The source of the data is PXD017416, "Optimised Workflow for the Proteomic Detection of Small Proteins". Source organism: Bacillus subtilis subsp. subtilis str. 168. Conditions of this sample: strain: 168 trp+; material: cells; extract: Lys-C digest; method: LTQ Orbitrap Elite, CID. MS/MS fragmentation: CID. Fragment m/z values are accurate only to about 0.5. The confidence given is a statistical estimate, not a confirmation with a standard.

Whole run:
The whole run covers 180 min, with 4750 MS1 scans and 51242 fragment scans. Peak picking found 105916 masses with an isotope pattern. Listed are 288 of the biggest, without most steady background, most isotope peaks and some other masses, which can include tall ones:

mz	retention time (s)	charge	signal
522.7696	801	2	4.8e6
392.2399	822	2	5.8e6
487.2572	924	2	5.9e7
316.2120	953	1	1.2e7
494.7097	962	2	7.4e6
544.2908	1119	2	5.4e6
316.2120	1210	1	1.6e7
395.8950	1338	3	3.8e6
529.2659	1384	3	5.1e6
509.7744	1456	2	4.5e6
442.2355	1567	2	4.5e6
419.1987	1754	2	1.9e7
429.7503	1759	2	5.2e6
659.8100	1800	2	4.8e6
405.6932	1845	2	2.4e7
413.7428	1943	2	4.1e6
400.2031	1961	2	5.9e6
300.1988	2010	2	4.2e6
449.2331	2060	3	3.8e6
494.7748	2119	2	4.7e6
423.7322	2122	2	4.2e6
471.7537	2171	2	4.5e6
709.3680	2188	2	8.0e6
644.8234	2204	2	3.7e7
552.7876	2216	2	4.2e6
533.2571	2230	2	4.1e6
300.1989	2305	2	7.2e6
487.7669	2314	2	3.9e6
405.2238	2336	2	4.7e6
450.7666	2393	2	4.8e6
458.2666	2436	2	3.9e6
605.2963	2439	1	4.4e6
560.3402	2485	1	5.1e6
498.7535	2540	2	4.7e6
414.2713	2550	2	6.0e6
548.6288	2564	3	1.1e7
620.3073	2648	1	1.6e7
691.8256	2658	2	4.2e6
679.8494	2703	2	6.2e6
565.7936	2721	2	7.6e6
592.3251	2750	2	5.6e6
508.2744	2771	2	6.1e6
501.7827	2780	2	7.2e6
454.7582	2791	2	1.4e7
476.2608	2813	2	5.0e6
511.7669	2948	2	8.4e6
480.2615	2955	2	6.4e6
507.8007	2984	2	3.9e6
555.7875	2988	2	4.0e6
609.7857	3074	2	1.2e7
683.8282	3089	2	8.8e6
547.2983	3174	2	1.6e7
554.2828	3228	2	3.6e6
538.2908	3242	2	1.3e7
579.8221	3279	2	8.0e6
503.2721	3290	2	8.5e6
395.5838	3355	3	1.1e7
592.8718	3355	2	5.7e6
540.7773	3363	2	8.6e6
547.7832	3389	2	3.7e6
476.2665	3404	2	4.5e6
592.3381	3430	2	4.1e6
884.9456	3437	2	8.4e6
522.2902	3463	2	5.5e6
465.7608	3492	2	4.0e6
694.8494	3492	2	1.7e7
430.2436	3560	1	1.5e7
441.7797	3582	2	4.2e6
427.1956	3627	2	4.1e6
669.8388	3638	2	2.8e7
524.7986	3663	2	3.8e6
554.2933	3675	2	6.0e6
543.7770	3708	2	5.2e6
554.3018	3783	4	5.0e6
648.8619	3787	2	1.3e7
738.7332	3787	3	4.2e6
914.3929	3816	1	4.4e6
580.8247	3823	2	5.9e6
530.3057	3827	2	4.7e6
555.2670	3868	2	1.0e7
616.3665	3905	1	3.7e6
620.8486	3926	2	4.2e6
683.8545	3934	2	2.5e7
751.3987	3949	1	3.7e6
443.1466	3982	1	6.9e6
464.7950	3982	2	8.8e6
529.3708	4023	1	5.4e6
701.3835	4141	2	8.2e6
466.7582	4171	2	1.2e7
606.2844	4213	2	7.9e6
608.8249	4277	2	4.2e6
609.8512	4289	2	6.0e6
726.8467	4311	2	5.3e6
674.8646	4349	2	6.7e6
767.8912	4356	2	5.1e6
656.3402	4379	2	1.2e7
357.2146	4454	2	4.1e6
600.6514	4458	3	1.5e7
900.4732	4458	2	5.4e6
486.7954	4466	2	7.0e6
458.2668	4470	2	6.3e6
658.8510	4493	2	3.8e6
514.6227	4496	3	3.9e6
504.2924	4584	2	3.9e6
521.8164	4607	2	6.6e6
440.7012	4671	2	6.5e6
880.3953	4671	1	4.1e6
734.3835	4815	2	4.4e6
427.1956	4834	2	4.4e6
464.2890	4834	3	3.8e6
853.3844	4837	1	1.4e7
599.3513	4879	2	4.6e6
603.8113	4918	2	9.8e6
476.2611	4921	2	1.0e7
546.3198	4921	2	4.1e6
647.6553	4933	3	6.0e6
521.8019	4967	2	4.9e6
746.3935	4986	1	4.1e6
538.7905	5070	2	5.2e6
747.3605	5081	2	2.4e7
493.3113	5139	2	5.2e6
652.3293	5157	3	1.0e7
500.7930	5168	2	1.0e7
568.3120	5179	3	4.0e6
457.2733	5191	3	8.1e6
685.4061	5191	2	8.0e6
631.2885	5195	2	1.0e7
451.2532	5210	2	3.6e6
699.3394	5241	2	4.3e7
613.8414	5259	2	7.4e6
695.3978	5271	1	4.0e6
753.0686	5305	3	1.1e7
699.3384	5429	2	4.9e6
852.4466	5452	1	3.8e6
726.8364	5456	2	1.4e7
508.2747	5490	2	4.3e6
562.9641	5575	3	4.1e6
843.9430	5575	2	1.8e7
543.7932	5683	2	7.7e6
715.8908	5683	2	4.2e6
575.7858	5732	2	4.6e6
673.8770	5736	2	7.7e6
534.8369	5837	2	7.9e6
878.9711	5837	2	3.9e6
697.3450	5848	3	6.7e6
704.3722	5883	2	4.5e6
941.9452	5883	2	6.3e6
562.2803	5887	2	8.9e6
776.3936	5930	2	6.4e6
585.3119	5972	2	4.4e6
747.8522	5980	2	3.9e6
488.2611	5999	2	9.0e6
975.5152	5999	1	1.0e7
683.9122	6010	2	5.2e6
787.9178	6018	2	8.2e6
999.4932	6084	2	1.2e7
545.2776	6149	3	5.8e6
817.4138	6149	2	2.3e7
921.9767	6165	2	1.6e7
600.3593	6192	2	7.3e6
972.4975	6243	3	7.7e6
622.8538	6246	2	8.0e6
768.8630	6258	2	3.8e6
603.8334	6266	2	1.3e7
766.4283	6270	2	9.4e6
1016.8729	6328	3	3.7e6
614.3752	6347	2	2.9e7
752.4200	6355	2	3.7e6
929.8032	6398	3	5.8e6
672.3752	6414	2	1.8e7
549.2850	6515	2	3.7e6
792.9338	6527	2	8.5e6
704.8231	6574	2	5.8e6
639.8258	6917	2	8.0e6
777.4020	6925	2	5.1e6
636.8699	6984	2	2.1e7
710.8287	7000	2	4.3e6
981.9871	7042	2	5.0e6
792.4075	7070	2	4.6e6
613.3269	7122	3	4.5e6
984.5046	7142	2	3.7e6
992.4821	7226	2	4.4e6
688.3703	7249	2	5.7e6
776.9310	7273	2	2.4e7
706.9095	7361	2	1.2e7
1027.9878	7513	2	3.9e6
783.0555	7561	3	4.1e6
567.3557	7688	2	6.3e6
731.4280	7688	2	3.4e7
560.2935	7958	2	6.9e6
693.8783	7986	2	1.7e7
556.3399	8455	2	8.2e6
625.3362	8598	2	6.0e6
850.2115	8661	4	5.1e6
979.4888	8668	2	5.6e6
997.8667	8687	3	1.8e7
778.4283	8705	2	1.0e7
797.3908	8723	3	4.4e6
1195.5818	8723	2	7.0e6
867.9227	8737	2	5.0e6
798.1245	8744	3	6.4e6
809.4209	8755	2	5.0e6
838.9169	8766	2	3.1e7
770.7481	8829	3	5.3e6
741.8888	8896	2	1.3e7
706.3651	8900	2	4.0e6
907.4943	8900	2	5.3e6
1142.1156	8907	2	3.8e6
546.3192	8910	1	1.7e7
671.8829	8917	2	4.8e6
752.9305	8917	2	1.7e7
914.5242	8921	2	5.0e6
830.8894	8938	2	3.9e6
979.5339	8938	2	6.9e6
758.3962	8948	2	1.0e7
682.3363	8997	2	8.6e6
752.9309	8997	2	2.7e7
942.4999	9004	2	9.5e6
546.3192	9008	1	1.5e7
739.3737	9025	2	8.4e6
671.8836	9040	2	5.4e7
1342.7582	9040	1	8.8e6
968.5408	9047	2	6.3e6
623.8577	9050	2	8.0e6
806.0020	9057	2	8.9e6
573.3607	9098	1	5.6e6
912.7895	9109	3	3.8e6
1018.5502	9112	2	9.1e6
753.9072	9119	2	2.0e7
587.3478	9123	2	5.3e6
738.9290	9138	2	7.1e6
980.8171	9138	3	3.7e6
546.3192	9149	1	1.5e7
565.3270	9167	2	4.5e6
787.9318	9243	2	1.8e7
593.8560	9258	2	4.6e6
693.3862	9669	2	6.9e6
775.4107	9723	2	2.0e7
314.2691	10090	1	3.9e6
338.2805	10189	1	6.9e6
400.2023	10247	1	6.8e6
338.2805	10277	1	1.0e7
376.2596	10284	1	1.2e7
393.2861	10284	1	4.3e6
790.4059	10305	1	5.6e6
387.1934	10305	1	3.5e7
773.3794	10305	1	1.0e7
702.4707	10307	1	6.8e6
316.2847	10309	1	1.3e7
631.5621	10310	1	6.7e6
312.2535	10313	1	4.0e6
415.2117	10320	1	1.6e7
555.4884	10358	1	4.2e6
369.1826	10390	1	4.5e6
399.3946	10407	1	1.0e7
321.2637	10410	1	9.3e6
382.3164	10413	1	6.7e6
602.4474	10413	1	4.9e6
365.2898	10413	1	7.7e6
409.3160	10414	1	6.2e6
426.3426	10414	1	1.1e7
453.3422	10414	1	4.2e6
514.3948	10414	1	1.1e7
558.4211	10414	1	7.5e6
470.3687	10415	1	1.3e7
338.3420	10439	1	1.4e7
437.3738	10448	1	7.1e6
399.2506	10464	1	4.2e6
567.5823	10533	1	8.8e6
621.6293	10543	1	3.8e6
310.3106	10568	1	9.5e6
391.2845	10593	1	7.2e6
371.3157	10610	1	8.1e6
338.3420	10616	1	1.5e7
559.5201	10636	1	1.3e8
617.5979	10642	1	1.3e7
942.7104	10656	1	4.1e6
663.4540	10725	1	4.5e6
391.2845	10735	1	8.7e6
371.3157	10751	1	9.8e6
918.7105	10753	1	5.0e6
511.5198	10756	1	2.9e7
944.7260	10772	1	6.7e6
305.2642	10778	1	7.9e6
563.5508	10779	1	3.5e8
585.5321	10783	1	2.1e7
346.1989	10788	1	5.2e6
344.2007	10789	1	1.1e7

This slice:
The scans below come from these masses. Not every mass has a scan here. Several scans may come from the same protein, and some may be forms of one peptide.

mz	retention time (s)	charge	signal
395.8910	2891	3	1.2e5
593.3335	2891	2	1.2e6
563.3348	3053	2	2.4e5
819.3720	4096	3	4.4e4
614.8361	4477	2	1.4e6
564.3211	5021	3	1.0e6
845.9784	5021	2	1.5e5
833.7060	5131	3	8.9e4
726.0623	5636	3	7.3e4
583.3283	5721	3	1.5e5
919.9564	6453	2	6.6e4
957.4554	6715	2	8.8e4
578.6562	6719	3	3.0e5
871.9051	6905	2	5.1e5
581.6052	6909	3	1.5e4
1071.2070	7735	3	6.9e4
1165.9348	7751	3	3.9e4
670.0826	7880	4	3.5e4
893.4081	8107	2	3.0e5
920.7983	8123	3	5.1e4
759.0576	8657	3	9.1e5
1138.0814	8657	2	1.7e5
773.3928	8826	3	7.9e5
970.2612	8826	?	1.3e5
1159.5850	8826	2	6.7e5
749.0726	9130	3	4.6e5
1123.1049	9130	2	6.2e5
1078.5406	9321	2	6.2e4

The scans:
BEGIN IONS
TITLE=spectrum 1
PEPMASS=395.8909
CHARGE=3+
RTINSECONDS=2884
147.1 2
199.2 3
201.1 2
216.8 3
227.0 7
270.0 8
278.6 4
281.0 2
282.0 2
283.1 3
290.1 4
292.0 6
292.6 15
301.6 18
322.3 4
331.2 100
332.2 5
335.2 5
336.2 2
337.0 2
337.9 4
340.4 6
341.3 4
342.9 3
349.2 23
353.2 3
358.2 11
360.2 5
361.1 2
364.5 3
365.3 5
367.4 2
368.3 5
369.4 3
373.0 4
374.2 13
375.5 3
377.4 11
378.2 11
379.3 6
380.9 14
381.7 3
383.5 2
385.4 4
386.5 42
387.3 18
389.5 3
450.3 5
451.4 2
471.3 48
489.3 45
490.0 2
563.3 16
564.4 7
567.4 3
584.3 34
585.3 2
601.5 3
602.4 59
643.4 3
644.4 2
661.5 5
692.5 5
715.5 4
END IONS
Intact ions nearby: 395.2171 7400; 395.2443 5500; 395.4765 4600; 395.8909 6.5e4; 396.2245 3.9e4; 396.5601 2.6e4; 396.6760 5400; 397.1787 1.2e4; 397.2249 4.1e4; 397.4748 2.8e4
Best match: RADQLIDNIK (very high, 98%)
From: Aldo-keto reductase IolS (iolS, P46336)
Matched peaks: 147.1 is y1, 292.6 is b5^2 or y5-H2O^2, 301.6 is y5^2, 349.2 is b6^2, 358.2 is y6^2, 374.2 is y3, 471.3 is b4, 489.3 is y4, 584.3 is b5, 602.4 is y5, 715.5 is y6

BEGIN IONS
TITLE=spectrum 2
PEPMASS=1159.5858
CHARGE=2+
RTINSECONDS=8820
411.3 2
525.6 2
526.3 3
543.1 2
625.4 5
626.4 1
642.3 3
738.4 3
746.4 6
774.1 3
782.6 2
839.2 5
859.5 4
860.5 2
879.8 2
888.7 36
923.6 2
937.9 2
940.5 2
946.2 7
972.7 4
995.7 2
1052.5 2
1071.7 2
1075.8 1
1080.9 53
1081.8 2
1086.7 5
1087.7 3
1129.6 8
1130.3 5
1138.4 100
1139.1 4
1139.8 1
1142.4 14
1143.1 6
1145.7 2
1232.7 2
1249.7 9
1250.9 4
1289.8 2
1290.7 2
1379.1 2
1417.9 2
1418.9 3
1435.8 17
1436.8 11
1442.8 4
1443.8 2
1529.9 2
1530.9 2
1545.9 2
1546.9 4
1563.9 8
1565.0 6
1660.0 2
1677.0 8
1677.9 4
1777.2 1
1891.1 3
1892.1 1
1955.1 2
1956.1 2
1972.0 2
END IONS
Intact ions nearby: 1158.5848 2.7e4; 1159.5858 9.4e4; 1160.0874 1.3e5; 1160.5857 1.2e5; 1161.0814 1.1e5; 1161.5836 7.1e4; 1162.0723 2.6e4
Best match: (carb)-DGLVDVLQGEYNLLNREAEK (moderate, 75%); alternatively another sequence or form (very low, 25%)
From: Aldo-keto reductase IolS (iolS, P46336), if the peptide is right
Matched peaks: 411.3 is b4-NH3, 526.3 is b5-NH3, 642.3 is b6, 746.4 is y6, 782.6 is y13^2, 839.2 is y14^2, 859.5 is y7, 860.5 is y7 M+1, 888.7 is y15^2, 923.6 is b9-NH3, 946.2 is y16^2, 972.7 is y8, 995.7 is y17^2, 1052.5 is b10-NH3, 1080.9 is y19^2, 1086.7 is y9, 1087.7 is y9 M+1, 1249.7 is y10, 1250.9 is y10 M+1, 1417.9 is y12-H2O, 1418.9 is y12-NH3, 1435.8 is y12, 1436.8 is y12 M+1, 1442.8 is b13-NH3, 1443.8 is b13-NH3 M+1, 1545.9 is y13-H2O, 1546.9 is y13-NH3, 1563.9 is y13, 1565.0 is y13 M+1, 1660.0 is y14-NH3, 1677.0 is y14, 1677.9 is y14 M+1, 1891.1 is y16, 1892.1 is y16 M+1, 1955.1 is b17-NH3, 1956.1 is b17-NH3 M+1

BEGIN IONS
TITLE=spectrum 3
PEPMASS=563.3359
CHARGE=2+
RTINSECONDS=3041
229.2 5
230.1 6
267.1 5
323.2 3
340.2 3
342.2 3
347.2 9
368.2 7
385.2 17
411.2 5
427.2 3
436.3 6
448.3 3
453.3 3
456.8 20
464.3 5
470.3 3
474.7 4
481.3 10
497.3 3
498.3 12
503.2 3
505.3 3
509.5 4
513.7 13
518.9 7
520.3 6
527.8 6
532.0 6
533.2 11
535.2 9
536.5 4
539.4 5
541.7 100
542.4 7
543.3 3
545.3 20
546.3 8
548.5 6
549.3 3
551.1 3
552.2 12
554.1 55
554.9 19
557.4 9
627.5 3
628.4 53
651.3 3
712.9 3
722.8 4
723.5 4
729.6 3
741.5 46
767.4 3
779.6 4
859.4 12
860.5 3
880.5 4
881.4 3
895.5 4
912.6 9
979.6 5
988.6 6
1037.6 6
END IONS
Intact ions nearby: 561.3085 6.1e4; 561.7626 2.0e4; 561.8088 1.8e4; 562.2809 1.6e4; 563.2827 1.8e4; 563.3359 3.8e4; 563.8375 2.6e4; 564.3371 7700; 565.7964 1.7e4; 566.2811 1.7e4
Best match: VNK(carb)LAPIAEK (high, 90%)
From: Aldo-keto reductase IolS (iolS, P46336)
Matched peaks: 347.2 is y3, 368.2 is b3-NH3, 385.2 is b3, 456.8 is y8^2, 470.3 is a4, 481.3 is b4-NH3, 498.3 is b4, 513.7 is y9^2, 539.4 is y5-H2O, 552.2 is b5-NH3, 554.1 is parent-H2O^2, 557.4 is y5, 628.4 is y6, 723.5 is y7-H2O, 741.5 is y7, 779.6 is b7, 895.5 is y8-NH3, 912.6 is y8, 979.6 is b9

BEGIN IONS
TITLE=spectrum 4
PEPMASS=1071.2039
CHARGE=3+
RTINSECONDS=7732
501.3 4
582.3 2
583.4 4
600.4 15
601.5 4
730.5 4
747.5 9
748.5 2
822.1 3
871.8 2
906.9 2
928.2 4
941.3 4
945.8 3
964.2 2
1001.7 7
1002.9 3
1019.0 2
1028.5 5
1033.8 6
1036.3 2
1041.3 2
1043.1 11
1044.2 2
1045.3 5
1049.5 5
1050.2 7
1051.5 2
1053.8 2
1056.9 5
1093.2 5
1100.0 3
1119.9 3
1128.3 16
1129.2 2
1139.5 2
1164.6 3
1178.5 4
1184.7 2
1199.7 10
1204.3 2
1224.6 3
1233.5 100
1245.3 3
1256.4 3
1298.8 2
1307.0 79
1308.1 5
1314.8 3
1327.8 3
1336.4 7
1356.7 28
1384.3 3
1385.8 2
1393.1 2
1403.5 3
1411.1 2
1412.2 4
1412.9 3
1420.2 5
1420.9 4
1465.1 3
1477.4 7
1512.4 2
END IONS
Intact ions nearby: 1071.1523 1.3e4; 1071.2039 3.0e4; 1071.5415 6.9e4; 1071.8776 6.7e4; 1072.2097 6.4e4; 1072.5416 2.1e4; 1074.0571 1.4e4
Best match: (cam)-SDLQVFPIGLGTNAVGGHNLYPNLNEETGK (very low, 35%); alternatively another sequence or form (moderate, 65%)
From: Aldo-keto reductase IolS (iolS, P46336), if the peptide is right
Matched peaks: 501.3 is b4, 600.4 is b5, 601.5 is b5 M+1, 730.5 is b6-NH3, 747.5 is b6, 748.5 is b6 M+1, 822.1 is y15^2, 964.2 is y18^2, 1001.7 is y9, 1002.9 is y9 M+1, 1043.1 is y20^2, 1128.3 is y22^2, 1164.6 is y10, 1233.5 is y24^2, 1307.0 is y25^2, 1356.7 is y26^2

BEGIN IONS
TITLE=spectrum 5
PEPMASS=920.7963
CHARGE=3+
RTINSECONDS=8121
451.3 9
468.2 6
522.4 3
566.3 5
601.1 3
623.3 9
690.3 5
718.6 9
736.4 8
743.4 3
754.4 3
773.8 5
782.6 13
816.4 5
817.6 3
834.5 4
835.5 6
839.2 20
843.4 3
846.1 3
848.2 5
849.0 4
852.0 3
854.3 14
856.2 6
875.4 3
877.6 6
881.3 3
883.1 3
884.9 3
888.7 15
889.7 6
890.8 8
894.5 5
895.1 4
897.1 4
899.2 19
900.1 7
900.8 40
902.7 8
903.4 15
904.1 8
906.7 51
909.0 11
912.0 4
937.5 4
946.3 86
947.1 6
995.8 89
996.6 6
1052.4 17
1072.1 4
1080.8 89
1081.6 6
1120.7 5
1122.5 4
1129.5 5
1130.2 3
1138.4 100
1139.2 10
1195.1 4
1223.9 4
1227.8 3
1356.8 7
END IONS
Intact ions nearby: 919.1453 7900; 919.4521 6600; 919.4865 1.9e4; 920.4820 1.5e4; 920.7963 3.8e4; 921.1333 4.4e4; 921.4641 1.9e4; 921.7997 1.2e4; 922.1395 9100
Best match: (carb)-EANKDGLVDVLQGEYNLLNREAEK (low, 50%); alternatively EANK(carb)DGLVDVLQGEYNLLNREAEK (low, 40%)
From: Aldo-keto reductase IolS (iolS, P46336)
Matched peaks, taking the likeliest candidate: 468.2 is b4-H2O, 601.1 is b5, 718.6 is y12^2, 754.4 is b7-NH3, 782.6 is y13^2, 839.2 is y14^2, 888.7 is y15^2, 895.1 is b16^2, 946.3 is y16^2, 995.8 is y17^2, 1052.4 is y18^2, 1080.8 is y19^2, 1138.4 is y20^2

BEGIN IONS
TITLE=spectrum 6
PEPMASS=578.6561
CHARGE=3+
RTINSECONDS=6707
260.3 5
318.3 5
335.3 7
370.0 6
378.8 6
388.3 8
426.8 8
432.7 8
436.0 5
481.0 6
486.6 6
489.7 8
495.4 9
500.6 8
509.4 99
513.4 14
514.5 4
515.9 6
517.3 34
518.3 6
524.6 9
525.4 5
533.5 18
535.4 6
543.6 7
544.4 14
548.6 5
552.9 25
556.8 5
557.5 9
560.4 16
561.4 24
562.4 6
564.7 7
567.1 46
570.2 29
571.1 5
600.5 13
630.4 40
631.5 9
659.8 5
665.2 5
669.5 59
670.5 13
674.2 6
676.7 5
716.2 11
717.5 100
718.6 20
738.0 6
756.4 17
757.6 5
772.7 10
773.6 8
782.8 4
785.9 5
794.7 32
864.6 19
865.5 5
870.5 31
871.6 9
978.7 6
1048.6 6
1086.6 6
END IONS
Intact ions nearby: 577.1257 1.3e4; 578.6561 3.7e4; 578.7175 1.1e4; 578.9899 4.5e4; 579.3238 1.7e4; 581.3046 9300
Best match: (carb)-IRSIGVSNFSLEQLK (moderate, 80%); alternatively another sequence or form (very low, 20%)
From: Aldo-keto reductase IolS (iolS, P46336), if the peptide is right
Matched peaks: 260.3 is y2, 335.3 is b6^2, 378.8 is b7^2, 388.3 is y3, 426.8 is b8-H2O^2, 432.7 is y7^2, 436.0 is b8^2, 489.7 is y8^2, 495.4 is b4-H2O, 509.4 is b9^2, 513.4 is b4, 514.5 is b4 M+1, 517.3 is y4, 518.3 is y4 M+1, 533.5 is y9^2, 552.9 is b10^2, 600.5 is b11-H2O^2, 630.4 is y5, 631.5 is y5 M+1, 669.5 is b6, 670.5 is b6 M+1, 717.5 is y6, 718.6 is y6 M+1, 738.0 is b13^2, 756.4 is b7, 794.7 is b14^2, 864.6 is y7, 865.5 is y7 M+1, 870.5 is b8, 871.6 is b8 M+1, 978.7 is y8, 1086.6 is b10-H2O

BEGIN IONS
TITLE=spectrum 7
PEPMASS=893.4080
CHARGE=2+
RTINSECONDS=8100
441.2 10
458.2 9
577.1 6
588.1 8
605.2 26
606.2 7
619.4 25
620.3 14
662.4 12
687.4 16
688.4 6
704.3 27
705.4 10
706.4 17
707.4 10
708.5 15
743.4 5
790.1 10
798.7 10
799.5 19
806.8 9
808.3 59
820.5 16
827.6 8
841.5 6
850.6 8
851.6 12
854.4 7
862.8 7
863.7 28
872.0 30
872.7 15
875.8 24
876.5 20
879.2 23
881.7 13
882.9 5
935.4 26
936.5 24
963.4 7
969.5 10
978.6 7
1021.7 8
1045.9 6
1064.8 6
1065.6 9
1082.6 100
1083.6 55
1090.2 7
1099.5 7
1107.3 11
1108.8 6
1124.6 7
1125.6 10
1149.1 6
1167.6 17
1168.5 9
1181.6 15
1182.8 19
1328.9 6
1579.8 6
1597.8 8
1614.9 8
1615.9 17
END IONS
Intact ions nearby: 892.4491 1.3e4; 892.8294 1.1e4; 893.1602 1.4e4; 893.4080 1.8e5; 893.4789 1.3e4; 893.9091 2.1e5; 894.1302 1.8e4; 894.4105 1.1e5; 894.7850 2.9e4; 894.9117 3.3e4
Best match: (carb)-QGNDFVFDNSPDFLK (high, 85%); alternatively another sequence or form (very low, 15%)
From: Aldo-keto reductase IolS (iolS, P46336)
Matched peaks: 441.2 is b4-NH3, 458.2 is b4, 588.1 is b5-NH3, 605.2 is b5, 606.2 is b5 M+1, 619.4 is y5, 687.4 is b6-NH3, 704.3 is b6, 705.4 is b6 M+1, 706.4 is y6, 707.4 is y6 M+1, 808.3 is y14^2, 820.5 is y7, 935.4 is y8, 1065.6 is y9-NH3, 1082.6 is y9, 1083.6 is y9 M+1, 1167.6 is b10, 1168.5 is b10 M+1, 1181.6 is y10, 1597.8 is y14-NH3, 1614.9 is y14

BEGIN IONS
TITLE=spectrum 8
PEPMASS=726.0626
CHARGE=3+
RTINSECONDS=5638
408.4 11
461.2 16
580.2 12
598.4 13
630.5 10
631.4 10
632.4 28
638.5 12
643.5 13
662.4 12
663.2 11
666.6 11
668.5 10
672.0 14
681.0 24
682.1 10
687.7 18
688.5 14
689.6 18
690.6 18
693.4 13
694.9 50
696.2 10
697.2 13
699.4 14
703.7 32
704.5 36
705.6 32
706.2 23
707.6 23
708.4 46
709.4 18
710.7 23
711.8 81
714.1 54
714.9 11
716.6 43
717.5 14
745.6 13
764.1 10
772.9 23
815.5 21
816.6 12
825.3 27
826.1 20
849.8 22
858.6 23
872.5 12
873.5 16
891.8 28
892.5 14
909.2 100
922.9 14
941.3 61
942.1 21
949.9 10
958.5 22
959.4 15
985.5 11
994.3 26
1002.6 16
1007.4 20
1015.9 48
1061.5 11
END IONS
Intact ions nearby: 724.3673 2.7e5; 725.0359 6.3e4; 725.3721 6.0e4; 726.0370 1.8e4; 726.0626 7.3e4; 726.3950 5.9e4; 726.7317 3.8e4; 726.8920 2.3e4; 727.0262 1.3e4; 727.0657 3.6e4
Best match: IRSIGVSNFSLEQLK(carb)EANK (high, 90%)
From: Aldo-keto reductase IolS (iolS, P46336)
Matched peaks: 461.2 is y4, 632.4 is y5, 716.6 is b13^2, 745.6 is y6, 772.9 is b14^2, 858.6 is b15^2, 873.5 is y7, 922.9 is b16^2, 958.5 is b17^2, 985.5 is y8-NH3, 1002.6 is y8, 1015.9 is b18^2, 1061.5 is b10

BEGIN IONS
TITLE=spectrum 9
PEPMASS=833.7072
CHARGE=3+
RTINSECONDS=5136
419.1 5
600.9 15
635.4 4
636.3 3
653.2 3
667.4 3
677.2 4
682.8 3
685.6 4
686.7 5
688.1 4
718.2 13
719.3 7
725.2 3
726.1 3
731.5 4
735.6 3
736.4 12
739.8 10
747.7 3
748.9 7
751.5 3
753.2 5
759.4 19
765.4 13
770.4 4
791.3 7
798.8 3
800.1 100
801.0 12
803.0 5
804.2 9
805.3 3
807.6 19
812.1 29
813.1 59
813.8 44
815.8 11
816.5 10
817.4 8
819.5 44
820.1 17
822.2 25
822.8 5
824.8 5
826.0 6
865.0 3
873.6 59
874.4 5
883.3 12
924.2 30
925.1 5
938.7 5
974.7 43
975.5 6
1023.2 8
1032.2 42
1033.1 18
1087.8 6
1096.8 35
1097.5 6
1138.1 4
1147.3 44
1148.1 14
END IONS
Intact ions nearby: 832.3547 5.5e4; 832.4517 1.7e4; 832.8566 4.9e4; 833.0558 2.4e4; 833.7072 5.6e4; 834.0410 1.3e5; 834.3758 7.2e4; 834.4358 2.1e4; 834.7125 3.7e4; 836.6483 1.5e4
Best match: (carb)-YTEDTTFPEGDLRNEQEHFK (moderate, 80%); alternatively another sequence or form (very low, 20%)
From: Aldo-keto reductase IolS (iolS, P46336), if the peptide is right
Matched peaks: 419.1 is b3-H2O, 600.9 is y9^2, 653.2 is b5, 736.4 is b6-H2O or b18^3, 751.5 is y12^2, 765.4 is y19^3, 800.1 is y13^2, 873.6 is y14^2, 883.3 is b7-H2O, 924.2 is y15^2, 974.7 is y16^2, 1032.2 is y17^2, 1096.8 is y18^2, 1147.3 is y19^2

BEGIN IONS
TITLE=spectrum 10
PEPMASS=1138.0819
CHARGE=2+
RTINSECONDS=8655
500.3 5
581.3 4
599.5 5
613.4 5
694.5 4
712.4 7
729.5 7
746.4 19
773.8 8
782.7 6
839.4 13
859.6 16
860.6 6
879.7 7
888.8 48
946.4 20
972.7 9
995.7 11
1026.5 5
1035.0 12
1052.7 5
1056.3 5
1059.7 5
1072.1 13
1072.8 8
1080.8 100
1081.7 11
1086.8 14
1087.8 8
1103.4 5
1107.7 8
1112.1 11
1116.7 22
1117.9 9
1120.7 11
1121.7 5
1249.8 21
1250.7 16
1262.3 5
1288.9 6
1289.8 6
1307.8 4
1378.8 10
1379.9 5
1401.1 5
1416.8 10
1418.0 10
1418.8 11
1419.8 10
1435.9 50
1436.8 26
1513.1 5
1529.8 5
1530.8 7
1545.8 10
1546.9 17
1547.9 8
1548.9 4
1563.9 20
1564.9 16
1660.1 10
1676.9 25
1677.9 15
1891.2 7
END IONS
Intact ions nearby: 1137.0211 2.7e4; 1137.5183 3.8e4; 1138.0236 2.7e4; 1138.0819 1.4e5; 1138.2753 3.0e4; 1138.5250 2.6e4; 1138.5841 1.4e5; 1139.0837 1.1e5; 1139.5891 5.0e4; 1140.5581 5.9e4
Best match: DGLVDVLQGEYNLLNREAEK (very high, 99%)
From: Aldo-keto reductase IolS (iolS, P46336)
Matched peaks: 500.3 is b5, 581.3 is b6-H2O, 599.5 is b6, 694.5 is b7-H2O, 712.4 is b7, 729.5 is y6-NH3, 746.4 is y6, 782.7 is y13^2, 839.4 is y14^2, 859.6 is y7, 860.6 is y7 M+1, 888.8 is y15^2, 946.4 is y16^2, 972.7 is y8, 995.7 is y17^2, 1026.5 is b10, 1080.8 is y19^2, 1086.8 is y9, 1087.8 is y9 M+1, 1249.8 is y10, 1250.7 is y10 M+1, 1378.8 is y11, 1379.9 is y11 M+1, 1416.8 is b13, 1418.0 is b13 M+1, 1418.8 is y12-NH3, 1419.8 is y12-NH3 M+1, 1435.9 is y12, 1436.8 is y12 M+1, 1529.8 is b14, 1545.8 is y13-H2O, 1546.9 is y13-NH3, 1547.9 is y13-NH3 M+1, 1563.9 is y13, 1564.9 is y13 M+1, 1676.9 is y14, 1677.9 is y14 M+1, 1891.2 is y16

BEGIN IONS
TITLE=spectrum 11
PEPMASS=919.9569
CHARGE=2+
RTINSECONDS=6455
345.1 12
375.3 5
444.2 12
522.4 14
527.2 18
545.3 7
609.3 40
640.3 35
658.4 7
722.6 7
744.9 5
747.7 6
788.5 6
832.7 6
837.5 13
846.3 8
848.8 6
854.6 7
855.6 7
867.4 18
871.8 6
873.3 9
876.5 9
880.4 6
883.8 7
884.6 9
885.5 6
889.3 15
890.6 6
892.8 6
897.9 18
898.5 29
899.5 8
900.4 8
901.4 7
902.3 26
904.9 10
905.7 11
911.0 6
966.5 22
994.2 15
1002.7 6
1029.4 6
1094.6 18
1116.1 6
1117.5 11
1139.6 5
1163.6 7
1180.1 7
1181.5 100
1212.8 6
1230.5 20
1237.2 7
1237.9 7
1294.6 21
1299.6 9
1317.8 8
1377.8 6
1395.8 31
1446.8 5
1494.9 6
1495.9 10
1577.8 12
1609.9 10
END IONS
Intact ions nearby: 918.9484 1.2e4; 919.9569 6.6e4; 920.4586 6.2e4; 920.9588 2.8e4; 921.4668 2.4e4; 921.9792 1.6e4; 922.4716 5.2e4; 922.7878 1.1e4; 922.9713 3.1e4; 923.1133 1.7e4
Best match: (cam)-TADVTLSQEDISFIDK (moderate, 70%); alternatively another sequence or form (very low, 30%)
From: Aldo-keto reductase IolS (iolS, P46336), if the peptide is right
Matched peaks: 345.1 is b3, 375.3 is y3, 444.2 is b4, 522.4 is y4, 527.2 is b5-H2O, 545.3 is b5, 609.3 is y5, 640.3 is b6-H2O, 658.4 is b6, 722.6 is y6, 837.5 is y7, 855.6 is b8-H2O, 911.0 is parent-H2O^2, 966.5 is y8, 1002.7 is b9, 1094.6 is y9, 1117.5 is b10, 1163.6 is y10-H2O, 1181.5 is y10, 1230.5 is b11, 1294.6 is y11, 1299.6 is b12-H2O, 1317.8 is b12, 1377.8 is y12-H2O, 1395.8 is y12, 1446.8 is b13-H2O, 1494.9 is y13, 1577.8 is b14, 1609.9 is y14

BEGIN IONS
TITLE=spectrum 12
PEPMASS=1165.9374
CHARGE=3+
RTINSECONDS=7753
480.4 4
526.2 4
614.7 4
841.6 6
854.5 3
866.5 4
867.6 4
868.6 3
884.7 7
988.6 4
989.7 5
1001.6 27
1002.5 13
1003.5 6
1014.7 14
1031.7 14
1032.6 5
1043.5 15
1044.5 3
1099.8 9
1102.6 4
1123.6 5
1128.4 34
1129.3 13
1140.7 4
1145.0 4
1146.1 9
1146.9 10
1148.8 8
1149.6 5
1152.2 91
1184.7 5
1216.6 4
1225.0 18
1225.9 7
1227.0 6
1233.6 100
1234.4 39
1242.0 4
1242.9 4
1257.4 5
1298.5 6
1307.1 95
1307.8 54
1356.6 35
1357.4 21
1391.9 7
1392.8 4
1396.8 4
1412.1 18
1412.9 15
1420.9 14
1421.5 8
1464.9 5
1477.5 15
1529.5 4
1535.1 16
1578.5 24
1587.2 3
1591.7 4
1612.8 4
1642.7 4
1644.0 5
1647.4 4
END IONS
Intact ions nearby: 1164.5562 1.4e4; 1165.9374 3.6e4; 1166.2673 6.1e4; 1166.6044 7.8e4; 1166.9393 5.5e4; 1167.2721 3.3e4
Best match: (carb)-LGKSDLQVFPIGLGTNAVGGHNLYPNLNEETGK (low, 40%); alternatively another sequence or form (low, 60%)
From: Aldo-keto reductase IolS (iolS, P46336), if the peptide is right
Matched peaks: 884.7 is b8, 1001.6 is y9, 1002.5 is y9 M+1, 1014.7 is y19^2, 1031.7 is b9, 1032.6 is b9 M+1, 1043.5 is y20^2, 1099.8 is y21^2, 1128.4 is y22^2, 1184.7 is y23^2, 1233.6 is y24^2, 1242.0 is b11, 1242.9 is b11 M+1, 1307.1 is y25^2, 1356.6 is y26^2, 1391.9 is y12, 1392.8 is y12 M+1, 1412.1 is b13 or y27-NH3^2

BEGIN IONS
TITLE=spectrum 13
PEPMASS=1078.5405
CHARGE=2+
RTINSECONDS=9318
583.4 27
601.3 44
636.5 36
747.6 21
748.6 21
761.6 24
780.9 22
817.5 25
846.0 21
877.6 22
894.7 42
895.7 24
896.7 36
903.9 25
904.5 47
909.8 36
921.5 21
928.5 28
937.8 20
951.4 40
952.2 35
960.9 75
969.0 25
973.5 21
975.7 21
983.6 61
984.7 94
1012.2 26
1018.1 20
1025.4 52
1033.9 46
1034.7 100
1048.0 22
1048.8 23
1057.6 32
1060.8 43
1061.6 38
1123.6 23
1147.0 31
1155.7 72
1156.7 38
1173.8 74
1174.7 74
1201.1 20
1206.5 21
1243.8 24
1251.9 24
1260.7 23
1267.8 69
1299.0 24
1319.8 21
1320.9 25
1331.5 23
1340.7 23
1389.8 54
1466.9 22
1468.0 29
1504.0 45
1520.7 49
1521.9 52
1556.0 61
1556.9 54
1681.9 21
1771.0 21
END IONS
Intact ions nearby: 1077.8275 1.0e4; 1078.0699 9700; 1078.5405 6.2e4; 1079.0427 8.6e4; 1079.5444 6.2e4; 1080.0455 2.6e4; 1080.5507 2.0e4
Best match: TADVTLSQEDISFIDK(carb)LFA (high, 90%)
From: Aldo-keto reductase IolS (iolS, P46336)
Matched peaks: 583.4 is b6-H2O, 601.3 is b6, 636.5 is y5, 896.7 is y7, 928.5 is b9-NH3, 960.9 is b17^2, 983.6 is y8, 1060.8 is b10, 1155.7 is b11-H2O, 1156.7 is b11-H2O M+1, 1173.8 is b11, 1243.8 is b12-NH3, 1260.7 is b12, 1340.7 is y11, 1389.8 is b13-H2O, 1520.7 is b14, 1556.0 is y13, 1556.9 is y13 M+1

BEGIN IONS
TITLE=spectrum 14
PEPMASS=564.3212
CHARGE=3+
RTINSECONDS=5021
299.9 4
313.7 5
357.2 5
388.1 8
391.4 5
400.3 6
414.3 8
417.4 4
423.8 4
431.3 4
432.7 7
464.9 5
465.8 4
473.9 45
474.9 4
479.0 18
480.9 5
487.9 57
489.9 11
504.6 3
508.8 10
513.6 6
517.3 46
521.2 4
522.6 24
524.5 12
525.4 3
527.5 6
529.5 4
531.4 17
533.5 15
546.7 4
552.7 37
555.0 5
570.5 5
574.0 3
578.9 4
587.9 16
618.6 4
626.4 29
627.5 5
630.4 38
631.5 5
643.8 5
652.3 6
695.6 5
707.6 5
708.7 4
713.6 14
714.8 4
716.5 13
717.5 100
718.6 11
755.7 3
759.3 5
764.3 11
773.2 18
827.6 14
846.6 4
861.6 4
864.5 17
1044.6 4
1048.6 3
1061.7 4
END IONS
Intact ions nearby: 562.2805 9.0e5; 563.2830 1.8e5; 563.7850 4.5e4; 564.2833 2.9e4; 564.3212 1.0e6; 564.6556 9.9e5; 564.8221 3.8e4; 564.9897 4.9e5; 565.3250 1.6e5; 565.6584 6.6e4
Compared with scan 8, the neutral mass is about 485.22 Da lighter. Recurring here: that scan's b10, b13^2 and b14^2. Shifted by that mass: scan 8's y8 to 517.3 (y4 here).
Best match: IRSIGVSNFSLEQLK (very high, 99%)
From: Aldo-keto reductase IolS (iolS, P46336)
Matched peaks: 313.7 is b6^2, 414.3 is b8^2, 432.7 is y7^2, 479.0 is b9-H2O^2, 487.9 is b9^2, 489.9 is y8^2, 517.3 is y4, 524.5 is y9-H2O^2, 527.5 is b5, 531.4 is b10^2, 533.5 is y9^2, 587.9 is b11^2, 626.4 is b6, 627.5 is b6 M+1, 630.4 is y5, 631.5 is y5 M+1, 713.6 is b7, 716.5 is b13^2, 717.5 is y6, 718.6 is y6 M+1, 773.2 is b14^2, 827.6 is b8, 864.5 is y7, 1044.6 is b10-NH3, 1048.6 is y9-NH3, 1061.7 is b10

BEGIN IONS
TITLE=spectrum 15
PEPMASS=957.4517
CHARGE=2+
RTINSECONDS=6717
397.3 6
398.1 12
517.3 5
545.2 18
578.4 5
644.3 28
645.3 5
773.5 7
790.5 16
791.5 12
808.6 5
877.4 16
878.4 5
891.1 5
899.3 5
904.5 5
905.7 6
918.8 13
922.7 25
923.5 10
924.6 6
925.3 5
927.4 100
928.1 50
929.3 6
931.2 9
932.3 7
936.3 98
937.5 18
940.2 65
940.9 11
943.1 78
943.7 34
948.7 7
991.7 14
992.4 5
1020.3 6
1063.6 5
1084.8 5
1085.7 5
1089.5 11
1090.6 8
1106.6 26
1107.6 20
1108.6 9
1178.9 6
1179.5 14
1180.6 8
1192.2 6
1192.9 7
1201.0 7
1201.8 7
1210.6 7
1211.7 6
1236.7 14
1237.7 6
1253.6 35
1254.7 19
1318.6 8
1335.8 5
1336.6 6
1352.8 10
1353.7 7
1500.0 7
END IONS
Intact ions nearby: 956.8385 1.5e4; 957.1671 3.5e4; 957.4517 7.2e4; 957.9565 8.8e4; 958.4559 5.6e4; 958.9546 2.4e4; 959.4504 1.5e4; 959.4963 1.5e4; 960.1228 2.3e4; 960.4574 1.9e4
Best match: QGNDFVFDNSPDFLK(carb)K (moderate, 80%); alternatively QGNDFVFDNSPDFLKK(carb) (very low, 5%); alternatively another sequence or form (very low, 15%)
From: Aldo-keto reductase IolS (iolS, P46336)
Matched peaks, taking the likeliest candidate: 397.3 is b4-H2O, 398.1 is b4-NH3, 545.2 is b5-NH3, 578.4 is y4, 644.3 is b6-NH3, 645.3 is b6-NH3 M+1, 773.5 is y6-NH3, 790.5 is y6, 877.4 is y7, 878.4 is y7 M+1, 948.7 is parent-H2O^2, 991.7 is y8, 1106.6 is y9, 1107.6 is y9 M+1, 1236.7 is y10-NH3, 1237.7 is y10-NH3 M+1, 1253.6 is y10, 1254.7 is y10 M+1, 1318.6 is b12-H2O, 1335.8 is y11-NH3, 1336.6 is b12, 1352.8 is y11, 1353.7 is y11 M+1

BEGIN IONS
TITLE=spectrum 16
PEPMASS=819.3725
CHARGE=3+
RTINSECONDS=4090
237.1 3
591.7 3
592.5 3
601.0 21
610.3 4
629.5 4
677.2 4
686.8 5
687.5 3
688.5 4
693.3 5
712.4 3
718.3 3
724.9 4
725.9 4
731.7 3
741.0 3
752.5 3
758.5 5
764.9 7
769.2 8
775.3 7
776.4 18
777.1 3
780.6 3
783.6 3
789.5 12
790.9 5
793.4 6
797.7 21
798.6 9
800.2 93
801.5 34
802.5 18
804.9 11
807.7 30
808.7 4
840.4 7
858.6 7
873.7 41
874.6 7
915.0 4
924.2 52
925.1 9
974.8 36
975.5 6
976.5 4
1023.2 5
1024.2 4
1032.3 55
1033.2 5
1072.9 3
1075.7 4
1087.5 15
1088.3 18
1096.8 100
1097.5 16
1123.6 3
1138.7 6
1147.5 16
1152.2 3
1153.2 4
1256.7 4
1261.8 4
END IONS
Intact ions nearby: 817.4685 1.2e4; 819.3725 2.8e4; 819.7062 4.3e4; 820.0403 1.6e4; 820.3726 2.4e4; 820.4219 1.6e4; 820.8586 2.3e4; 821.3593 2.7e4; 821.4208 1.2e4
Best match: YTEDTTFPEGDLRNEQEHFK (very high, 99%)
From: Aldo-keto reductase IolS (iolS, P46336)
Matched peaks: 237.1 is a2, 601.0 is y9^2, 610.3 is b5, 686.8 is y11^2, 693.3 is b6-H2O, 800.2 is y13^2, 840.4 is b7-H2O, 873.7 is y14^2, 924.2 is y15^2, 974.8 is y16^2, 1032.3 is y17^2, 1087.5 is y8, 1096.8 is y18^2, 1147.5 is y19^2, 1256.7 is b11

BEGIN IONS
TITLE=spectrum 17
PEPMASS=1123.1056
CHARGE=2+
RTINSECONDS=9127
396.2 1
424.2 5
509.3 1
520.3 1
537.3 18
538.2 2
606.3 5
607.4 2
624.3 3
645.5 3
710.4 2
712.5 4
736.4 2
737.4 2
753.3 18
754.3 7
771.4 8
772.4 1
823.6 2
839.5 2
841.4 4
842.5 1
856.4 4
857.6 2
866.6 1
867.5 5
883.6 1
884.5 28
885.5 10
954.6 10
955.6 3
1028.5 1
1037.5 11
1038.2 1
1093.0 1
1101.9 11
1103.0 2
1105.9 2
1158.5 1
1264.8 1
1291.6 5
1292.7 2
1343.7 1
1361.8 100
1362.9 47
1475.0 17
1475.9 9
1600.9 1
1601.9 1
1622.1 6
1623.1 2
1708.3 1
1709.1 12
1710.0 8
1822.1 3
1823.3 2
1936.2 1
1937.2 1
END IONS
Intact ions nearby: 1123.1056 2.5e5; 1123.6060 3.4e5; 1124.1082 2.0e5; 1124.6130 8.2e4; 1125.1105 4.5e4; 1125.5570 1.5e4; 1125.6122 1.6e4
Best match: (carb)-EHNISFIPYFPLVSGLLAGK (high, 90%)
From: Aldo-keto reductase IolS (iolS, P46336)
Matched peaks: 396.2 is a3, 424.2 is b3, 520.3 is b4-NH3, 537.3 is b4, 538.2 is b4 M+1, 606.3 is b5-H2O, 624.3 is b5, 645.5 is y7, 753.3 is b6-H2O, 771.4 is b6, 772.4 is b6 M+1, 856.4 is a7, 857.6 is y9, 867.5 is b7-NH3, 884.5 is b7, 885.5 is b7 M+1, 954.6 is y10, 955.6 is y10 M+1, 1037.5 is y19^2, 1101.9 is y11, 1103.0 is y11 M+1, 1291.6 is b10, 1292.7 is b10 M+1, 1361.8 is y13, 1362.9 is y13 M+1, 1475.0 is y14, 1475.9 is y14 M+1, 1600.9 is b13, 1622.1 is y15, 1623.1 is y15 M+1, 1709.1 is y16, 1710.0 is y16 M+1, 1822.1 is y17, 1823.3 is y17 M+1

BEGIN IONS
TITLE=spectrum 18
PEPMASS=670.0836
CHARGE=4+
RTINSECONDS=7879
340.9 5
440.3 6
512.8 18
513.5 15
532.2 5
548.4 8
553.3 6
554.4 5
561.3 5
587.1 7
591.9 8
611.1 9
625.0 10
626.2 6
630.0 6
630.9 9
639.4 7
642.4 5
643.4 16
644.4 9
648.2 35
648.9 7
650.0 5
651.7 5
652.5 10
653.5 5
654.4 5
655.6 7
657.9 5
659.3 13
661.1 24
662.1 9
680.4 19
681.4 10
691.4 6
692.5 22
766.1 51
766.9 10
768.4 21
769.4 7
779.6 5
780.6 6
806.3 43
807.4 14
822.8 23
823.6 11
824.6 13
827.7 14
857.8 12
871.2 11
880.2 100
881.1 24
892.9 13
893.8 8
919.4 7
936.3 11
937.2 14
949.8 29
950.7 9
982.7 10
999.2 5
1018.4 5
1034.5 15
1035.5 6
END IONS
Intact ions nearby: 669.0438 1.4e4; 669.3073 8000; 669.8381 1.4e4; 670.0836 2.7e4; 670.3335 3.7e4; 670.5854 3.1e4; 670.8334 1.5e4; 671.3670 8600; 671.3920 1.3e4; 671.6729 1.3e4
Best match: (carb)-RLNTDYIDLFYIHFPDEHTPK (low, 60%); alternatively another sequence or form (low, 40%)
From: Aldo-keto reductase IolS (iolS, P46336), if the peptide is right
Matched peaks: 611.1 is y10^2 or y5, 625.0 is y15^3, 643.4 is b5, 648.2 is b10^2, 692.5 is y11^2, 766.1 is y12^2, 806.3 is b6, 807.4 is b6 M+1, 822.8 is y13^2, 880.2 is y14^2, 919.4 is b7, 936.3 is y15^2, 1034.5 is b8, 1035.5 is b8 M+1

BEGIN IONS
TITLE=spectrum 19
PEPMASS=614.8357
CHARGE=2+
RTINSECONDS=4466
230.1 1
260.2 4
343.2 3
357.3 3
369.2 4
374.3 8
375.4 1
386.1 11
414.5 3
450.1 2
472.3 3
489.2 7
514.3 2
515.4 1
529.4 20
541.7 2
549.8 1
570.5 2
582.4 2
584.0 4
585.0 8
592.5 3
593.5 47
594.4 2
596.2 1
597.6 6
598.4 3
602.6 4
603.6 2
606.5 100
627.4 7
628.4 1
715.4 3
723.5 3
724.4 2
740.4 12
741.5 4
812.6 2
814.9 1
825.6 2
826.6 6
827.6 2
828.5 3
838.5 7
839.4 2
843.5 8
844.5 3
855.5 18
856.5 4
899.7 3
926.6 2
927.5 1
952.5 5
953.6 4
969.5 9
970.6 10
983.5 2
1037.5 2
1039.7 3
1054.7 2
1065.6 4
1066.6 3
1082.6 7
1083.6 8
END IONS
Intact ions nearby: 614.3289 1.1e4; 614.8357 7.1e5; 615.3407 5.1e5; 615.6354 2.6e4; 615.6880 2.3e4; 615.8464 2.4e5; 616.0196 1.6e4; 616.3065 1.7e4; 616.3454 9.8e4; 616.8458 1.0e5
Relative to scan 1, this peptide measures about 43.01 Da heavier. The peaks in common include that scan's y3, y4, y5 and y6. Shifted by that mass: scan 1's b5 to 627.4.
Best match: (carb)-RADQLIDNIK (moderate, 80%); alternatively another sequence or form (very low, 20%)
From: Aldo-keto reductase IolS (iolS, P46336), if the peptide is right
Matched peaks: 260.2 is y2, 357.3 is y3-NH3, 369.2 is b3-NH3, 374.3 is y3, 375.4 is y3 M+1, 386.1 is b3, 472.3 is y4-NH3, 489.2 is y4, 602.6 is y5, 627.4 is b5, 628.4 is b5 M+1, 715.4 is y6, 723.5 is b6-NH3, 740.4 is b6, 741.5 is b6 M+1, 825.6 is y7-H2O, 838.5 is b7-NH3, 839.4 is b7-NH3 M+1, 843.5 is y7, 844.5 is y7 M+1, 855.5 is b7, 856.5 is b7 M+1, 952.5 is b8-NH3, 953.6 is b8-NH3 M+1, 969.5 is b8, 1065.6 is b9-NH3, 1066.6 is b9-NH3 M+1, 1082.6 is b9

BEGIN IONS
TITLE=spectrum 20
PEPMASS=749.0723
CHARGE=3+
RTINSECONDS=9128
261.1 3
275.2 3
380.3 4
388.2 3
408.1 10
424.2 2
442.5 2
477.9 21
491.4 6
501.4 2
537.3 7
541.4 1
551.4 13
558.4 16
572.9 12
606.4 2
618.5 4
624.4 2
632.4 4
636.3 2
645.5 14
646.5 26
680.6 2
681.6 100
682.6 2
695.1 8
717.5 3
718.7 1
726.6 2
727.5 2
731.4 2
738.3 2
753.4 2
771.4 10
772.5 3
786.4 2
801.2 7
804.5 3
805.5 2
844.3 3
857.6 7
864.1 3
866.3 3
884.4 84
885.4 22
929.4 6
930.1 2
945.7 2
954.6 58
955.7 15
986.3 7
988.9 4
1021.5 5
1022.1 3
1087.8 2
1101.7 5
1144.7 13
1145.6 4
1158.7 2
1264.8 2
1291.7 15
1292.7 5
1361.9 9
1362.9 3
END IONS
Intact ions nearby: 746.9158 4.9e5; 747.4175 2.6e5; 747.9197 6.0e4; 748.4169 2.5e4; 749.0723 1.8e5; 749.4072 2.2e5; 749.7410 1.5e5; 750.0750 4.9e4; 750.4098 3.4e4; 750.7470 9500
Same neutral mass as scan 17, at another charge and at about the same time. The peaks in common include that scan's b6, b7, b10, y7, y9, y10, y11 and y13.
Best match: (carb)-EHNISFIPYFPLVSGLLAGK (moderate, 75%); alternatively another sequence or form (very low, 25%)
From: Aldo-keto reductase IolS (iolS, P46336), if the peptide is right
Matched peaks: 275.2 is y3, 388.2 is y4, 424.2 is b3, 477.9 is y10^2, 491.4 is b8^2, 501.4 is y5, 537.3 is b4, 551.4 is y11^2, 558.4 is y6, 572.9 is b9^2, 624.4 is b5, 645.5 is y7, 646.5 is b10^2, 681.6 is y13^2, 695.1 is b11^2, 753.4 is b6-H2O, 771.4 is b6, 772.5 is b6 M+1, 801.2 is b13^2, 857.6 is y9, 864.1 is b15-H2O^2, 884.4 is b7, 885.4 is b7 M+1, 954.6 is y10, 955.7 is y10 M+1, 986.3 is b17^2, 1021.5 is b18^2, 1101.7 is y11, 1144.7 is b9, 1145.6 is b9 M+1, 1264.8 is y12, 1291.7 is b10, 1292.7 is b10 M+1, 1361.9 is y13, 1362.9 is y13 M+1

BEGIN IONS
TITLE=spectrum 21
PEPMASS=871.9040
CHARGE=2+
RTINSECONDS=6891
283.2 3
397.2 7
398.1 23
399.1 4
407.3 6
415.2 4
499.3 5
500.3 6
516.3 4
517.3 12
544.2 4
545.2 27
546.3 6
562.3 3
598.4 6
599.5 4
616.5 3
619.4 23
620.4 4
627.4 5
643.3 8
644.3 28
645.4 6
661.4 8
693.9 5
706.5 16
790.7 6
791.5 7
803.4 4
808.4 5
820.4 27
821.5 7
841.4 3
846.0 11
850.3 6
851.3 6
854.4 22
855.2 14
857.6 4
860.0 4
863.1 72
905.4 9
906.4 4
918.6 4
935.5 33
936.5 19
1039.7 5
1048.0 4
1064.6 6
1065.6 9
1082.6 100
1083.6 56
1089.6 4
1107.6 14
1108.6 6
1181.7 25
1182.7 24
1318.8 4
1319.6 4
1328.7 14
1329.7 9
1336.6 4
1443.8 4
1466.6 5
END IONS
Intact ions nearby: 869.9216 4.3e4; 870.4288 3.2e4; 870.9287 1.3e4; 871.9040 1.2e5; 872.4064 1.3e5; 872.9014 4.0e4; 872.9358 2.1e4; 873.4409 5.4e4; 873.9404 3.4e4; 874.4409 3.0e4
Relative to scan 7, the neutral mass is about 43.01 Da lighter. The peaks in common include that scan's y5, y6, y7, y8, y9 and y10. Moved by the same mass: that scan's b4 to 415.2, b5 to 562.3, b6 to 661.4.
Best match: QGNDFVFDNSPDFLK (very high, 99%)
From: Aldo-keto reductase IolS (iolS, P46336)
Matched peaks: 283.2 is b3-NH3, 397.2 is b4-H2O, 398.1 is b4-NH3, 399.1 is b4-NH3 M+1, 407.3 is y3, 415.2 is b4, 544.2 is b5-H2O, 545.2 is b5-NH3, 546.3 is b5-NH3 M+1, 562.3 is b5, 619.4 is y5, 620.4 is y5 M+1, 643.3 is b6-H2O, 644.3 is b6-NH3, 645.4 is b6-NH3 M+1, 661.4 is b6, 706.5 is y6, 791.5 is b7-NH3, 803.4 is y7-NH3, 808.4 is b7, 820.4 is y7, 821.5 is y7 M+1, 863.1 is parent-H2O^2, 905.4 is b8-H2O, 935.5 is y8, 936.5 is y8 M+1, 1064.6 is y9-H2O, 1082.6 is y9, 1083.6 is y9 M+1, 1181.7 is y10, 1328.7 is y11, 1329.7 is y11 M+1, 1336.6 is b12, 1443.8 is y12, 1466.6 is b13-NH3

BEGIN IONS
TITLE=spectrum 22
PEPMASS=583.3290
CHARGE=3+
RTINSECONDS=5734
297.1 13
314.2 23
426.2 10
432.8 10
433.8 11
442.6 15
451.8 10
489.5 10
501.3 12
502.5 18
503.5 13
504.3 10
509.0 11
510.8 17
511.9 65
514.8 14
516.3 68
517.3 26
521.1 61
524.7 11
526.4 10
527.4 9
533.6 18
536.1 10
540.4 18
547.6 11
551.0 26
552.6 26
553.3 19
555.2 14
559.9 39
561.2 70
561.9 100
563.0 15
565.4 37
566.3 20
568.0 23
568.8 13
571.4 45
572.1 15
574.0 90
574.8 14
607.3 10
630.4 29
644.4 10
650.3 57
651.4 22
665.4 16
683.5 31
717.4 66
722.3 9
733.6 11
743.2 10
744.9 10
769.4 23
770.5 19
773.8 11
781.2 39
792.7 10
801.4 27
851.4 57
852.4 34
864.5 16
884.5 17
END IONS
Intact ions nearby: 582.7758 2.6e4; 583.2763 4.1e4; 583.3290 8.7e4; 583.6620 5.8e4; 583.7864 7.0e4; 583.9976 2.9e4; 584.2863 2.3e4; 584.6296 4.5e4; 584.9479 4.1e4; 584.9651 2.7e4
Compared with scan 14, the neutral mass is about 57.02 Da heavier. Recurring here: scan 14's y5, y6, y7, y7^2 and y9^2. Moved by the same mass, divided by the ion's charge: that scan's b6 to 683.5, b8 to 884.5, b9^2 to 516.3, b10^2 to 559.9, b13^2 to 744.9.
Best match: (cam)-IRSIGVSNFSLEQLK (low, 55%); alternatively another sequence or form (low, 45%)
From: Aldo-keto reductase IolS (iolS, P46336), if the peptide is right
Matched peaks: 432.8 is y7^2, 516.3 is b9^2, 533.6 is y9^2, 559.9 is b10^2, 630.4 is y5, 665.4 is b6-H2O, 683.5 is b6, 717.4 is y6, 744.9 is b13^2, 801.4 is b14^2, 864.5 is y7, 884.5 is b8

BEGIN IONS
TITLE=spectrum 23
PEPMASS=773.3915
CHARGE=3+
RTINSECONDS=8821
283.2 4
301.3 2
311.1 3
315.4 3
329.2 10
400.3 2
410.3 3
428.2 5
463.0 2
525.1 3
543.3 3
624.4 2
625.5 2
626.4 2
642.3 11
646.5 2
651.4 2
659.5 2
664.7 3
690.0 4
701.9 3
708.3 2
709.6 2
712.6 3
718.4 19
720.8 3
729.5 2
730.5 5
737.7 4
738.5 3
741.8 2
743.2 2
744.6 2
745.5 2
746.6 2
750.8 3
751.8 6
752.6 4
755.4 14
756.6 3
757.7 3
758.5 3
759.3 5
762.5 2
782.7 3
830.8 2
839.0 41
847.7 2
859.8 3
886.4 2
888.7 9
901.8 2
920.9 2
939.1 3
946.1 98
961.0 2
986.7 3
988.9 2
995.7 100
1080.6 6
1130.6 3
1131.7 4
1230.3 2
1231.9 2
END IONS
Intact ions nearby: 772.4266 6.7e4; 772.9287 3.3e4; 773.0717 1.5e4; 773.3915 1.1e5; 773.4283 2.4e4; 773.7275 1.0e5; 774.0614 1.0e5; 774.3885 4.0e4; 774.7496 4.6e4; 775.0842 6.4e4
Against scan 10, this peptide measures about 43.00 Da heavier. Shared peaks include that scan's y14^2, y15^2, y16^2, y17^2 and y19^2. Shifted by that mass: that scan's b5 to 543.3, b6 to 642.3, b7 to 755.4.
Best match: (carb)-DGLVDVLQGEYNLLNREAEK (high, 85%); alternatively another sequence or form (very low, 15%)
From: Aldo-keto reductase IolS (iolS, P46336)
Matched peaks: 301.3 is a3, 311.1 is b3-H2O, 329.2 is b3, 410.3 is b4-H2O, 428.2 is b4, 543.3 is b5, 642.3 is b6, 690.0 is y11^2, 718.4 is y12^2, 730.5 is b13^2, 755.4 is b7, 839.0 is y14^2, 888.7 is y15^2, 946.1 is y16^2, 995.7 is y17^2, 1080.6 is y19^2

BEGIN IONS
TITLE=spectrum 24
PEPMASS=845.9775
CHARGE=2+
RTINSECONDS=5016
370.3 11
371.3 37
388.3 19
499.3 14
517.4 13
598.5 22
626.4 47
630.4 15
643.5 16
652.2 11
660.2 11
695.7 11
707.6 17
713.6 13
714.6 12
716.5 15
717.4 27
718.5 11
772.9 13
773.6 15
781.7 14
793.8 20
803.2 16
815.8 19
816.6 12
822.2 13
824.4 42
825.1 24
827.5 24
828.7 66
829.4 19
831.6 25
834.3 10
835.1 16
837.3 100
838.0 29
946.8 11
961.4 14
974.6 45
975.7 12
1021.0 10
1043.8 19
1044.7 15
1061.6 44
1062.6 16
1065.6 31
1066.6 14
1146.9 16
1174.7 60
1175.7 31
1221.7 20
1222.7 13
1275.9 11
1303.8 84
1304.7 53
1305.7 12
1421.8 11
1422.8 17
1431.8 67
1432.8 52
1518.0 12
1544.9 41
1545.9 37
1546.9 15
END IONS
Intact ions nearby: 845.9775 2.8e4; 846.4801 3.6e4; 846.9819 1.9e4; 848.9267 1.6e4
The same neutral mass as scan 14, in a different charge state and at about the same time. Shared peaks include scan 14's b7, b8, b10, b13^2, b14^2, y4, y5 and y6.
Best match: IRSIGVSNFSLEQLK (very high, 99%)
From: Aldo-keto reductase IolS (iolS, P46336)
Matched peaks: 370.3 is y3-H2O, 371.3 is y3-NH3, 388.3 is y3, 499.3 is a5 or y4-H2O, 517.4 is y4, 598.5 is a6, 626.4 is b6, 630.4 is y5, 713.6 is b7, 716.5 is b13^2, 717.4 is y6, 718.5 is y6 M+1, 772.9 is b14^2, 827.5 is b8, 837.3 is parent-H2O^2, 974.6 is b9, 975.7 is b9 M+1, 1061.6 is b10, 1062.6 is b10 M+1, 1065.6 is y9, 1066.6 is y9 M+1, 1174.7 is b11, 1175.7 is b11 M+1, 1221.7 is y11, 1222.7 is y11 M+1, 1303.8 is b12, 1304.7 is b12 M+1, 1421.8 is y13, 1431.8 is b13, 1432.8 is b13 M+1, 1544.9 is b14, 1545.9 is b14 M+1

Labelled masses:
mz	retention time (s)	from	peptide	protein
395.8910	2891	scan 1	RADQLIDNIK	iolS
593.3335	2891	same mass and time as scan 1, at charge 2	RADQLIDNIK	iolS
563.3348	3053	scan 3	VNK(carb)LAPIAEK	iolS
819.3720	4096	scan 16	YTEDTTFPEGDLRNEQEHFK	iolS
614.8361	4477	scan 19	(carb)-RADQLIDNIK (uncertain)	iolS, if the peptide is right
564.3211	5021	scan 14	IRSIGVSNFSLEQLK	iolS
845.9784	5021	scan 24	IRSIGVSNFSLEQLK	iolS
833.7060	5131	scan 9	(carb)-YTEDTTFPEGDLRNEQEHFK (uncertain)	iolS, if the peptide is right
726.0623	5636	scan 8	IRSIGVSNFSLEQLK(carb)EANK	iolS
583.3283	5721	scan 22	(cam)-IRSIGVSNFSLEQLK (uncertain)	iolS, if the peptide is right
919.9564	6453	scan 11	(cam)-TADVTLSQEDISFIDK (uncertain)	iolS, if the peptide is right
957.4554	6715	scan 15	QGNDFVFDNSPDFLK(carb)K (site uncertain)	iolS
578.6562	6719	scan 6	(carb)-IRSIGVSNFSLEQLK (uncertain)	iolS, if the peptide is right
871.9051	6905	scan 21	QGNDFVFDNSPDFLK	iolS
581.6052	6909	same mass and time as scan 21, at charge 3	QGNDFVFDNSPDFLK	iolS
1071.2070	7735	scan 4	(cam)-SDLQVFPIGLGTNAVGGHNLYPNLNEETGK (only a guess)	iolS, if the peptide is right
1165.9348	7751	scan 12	(carb)-LGKSDLQVFPIGLGTNAVGGHNLYPNLNEETGK (only a guess)	iolS, if the peptide is right
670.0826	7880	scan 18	(carb)-RLNTDYIDLFYIHFPDEHTPK (uncertain)	iolS, if the peptide is right
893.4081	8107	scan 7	(carb)-QGNDFVFDNSPDFLK	iolS
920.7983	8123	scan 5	(carb)-EANKDGLVDVLQGEYNLLNREAEK (site uncertain)	iolS
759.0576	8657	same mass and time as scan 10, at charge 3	DGLVDVLQGEYNLLNREAEK	iolS
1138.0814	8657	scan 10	DGLVDVLQGEYNLLNREAEK	iolS
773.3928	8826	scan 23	(carb)-DGLVDVLQGEYNLLNREAEK	iolS
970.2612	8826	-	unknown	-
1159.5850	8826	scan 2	(carb)-DGLVDVLQGEYNLLNREAEK (uncertain)	iolS, if the peptide is right
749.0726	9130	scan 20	(carb)-EHNISFIPYFPLVSGLLAGK (uncertain)	iolS, if the peptide is right
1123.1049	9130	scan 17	(carb)-EHNISFIPYFPLVSGLLAGK	iolS
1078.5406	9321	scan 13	TADVTLSQEDISFIDK(carb)LFA	iolS

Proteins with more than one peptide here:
- Scans 1, 3, 5, 7, 8, 10, 13, 14, 15, 16, 17, 21, 23 and 24: 11 peptides of Aldo-keto reductase IolS (iolS, P46336). These scans cover residues 90-105, 149-187, 195-234, 245-254 and 282-310 of its 310 residues. Scans 2, 4, 6, 9, 11, 12, 18, 19, 20 and 22 may belong here too.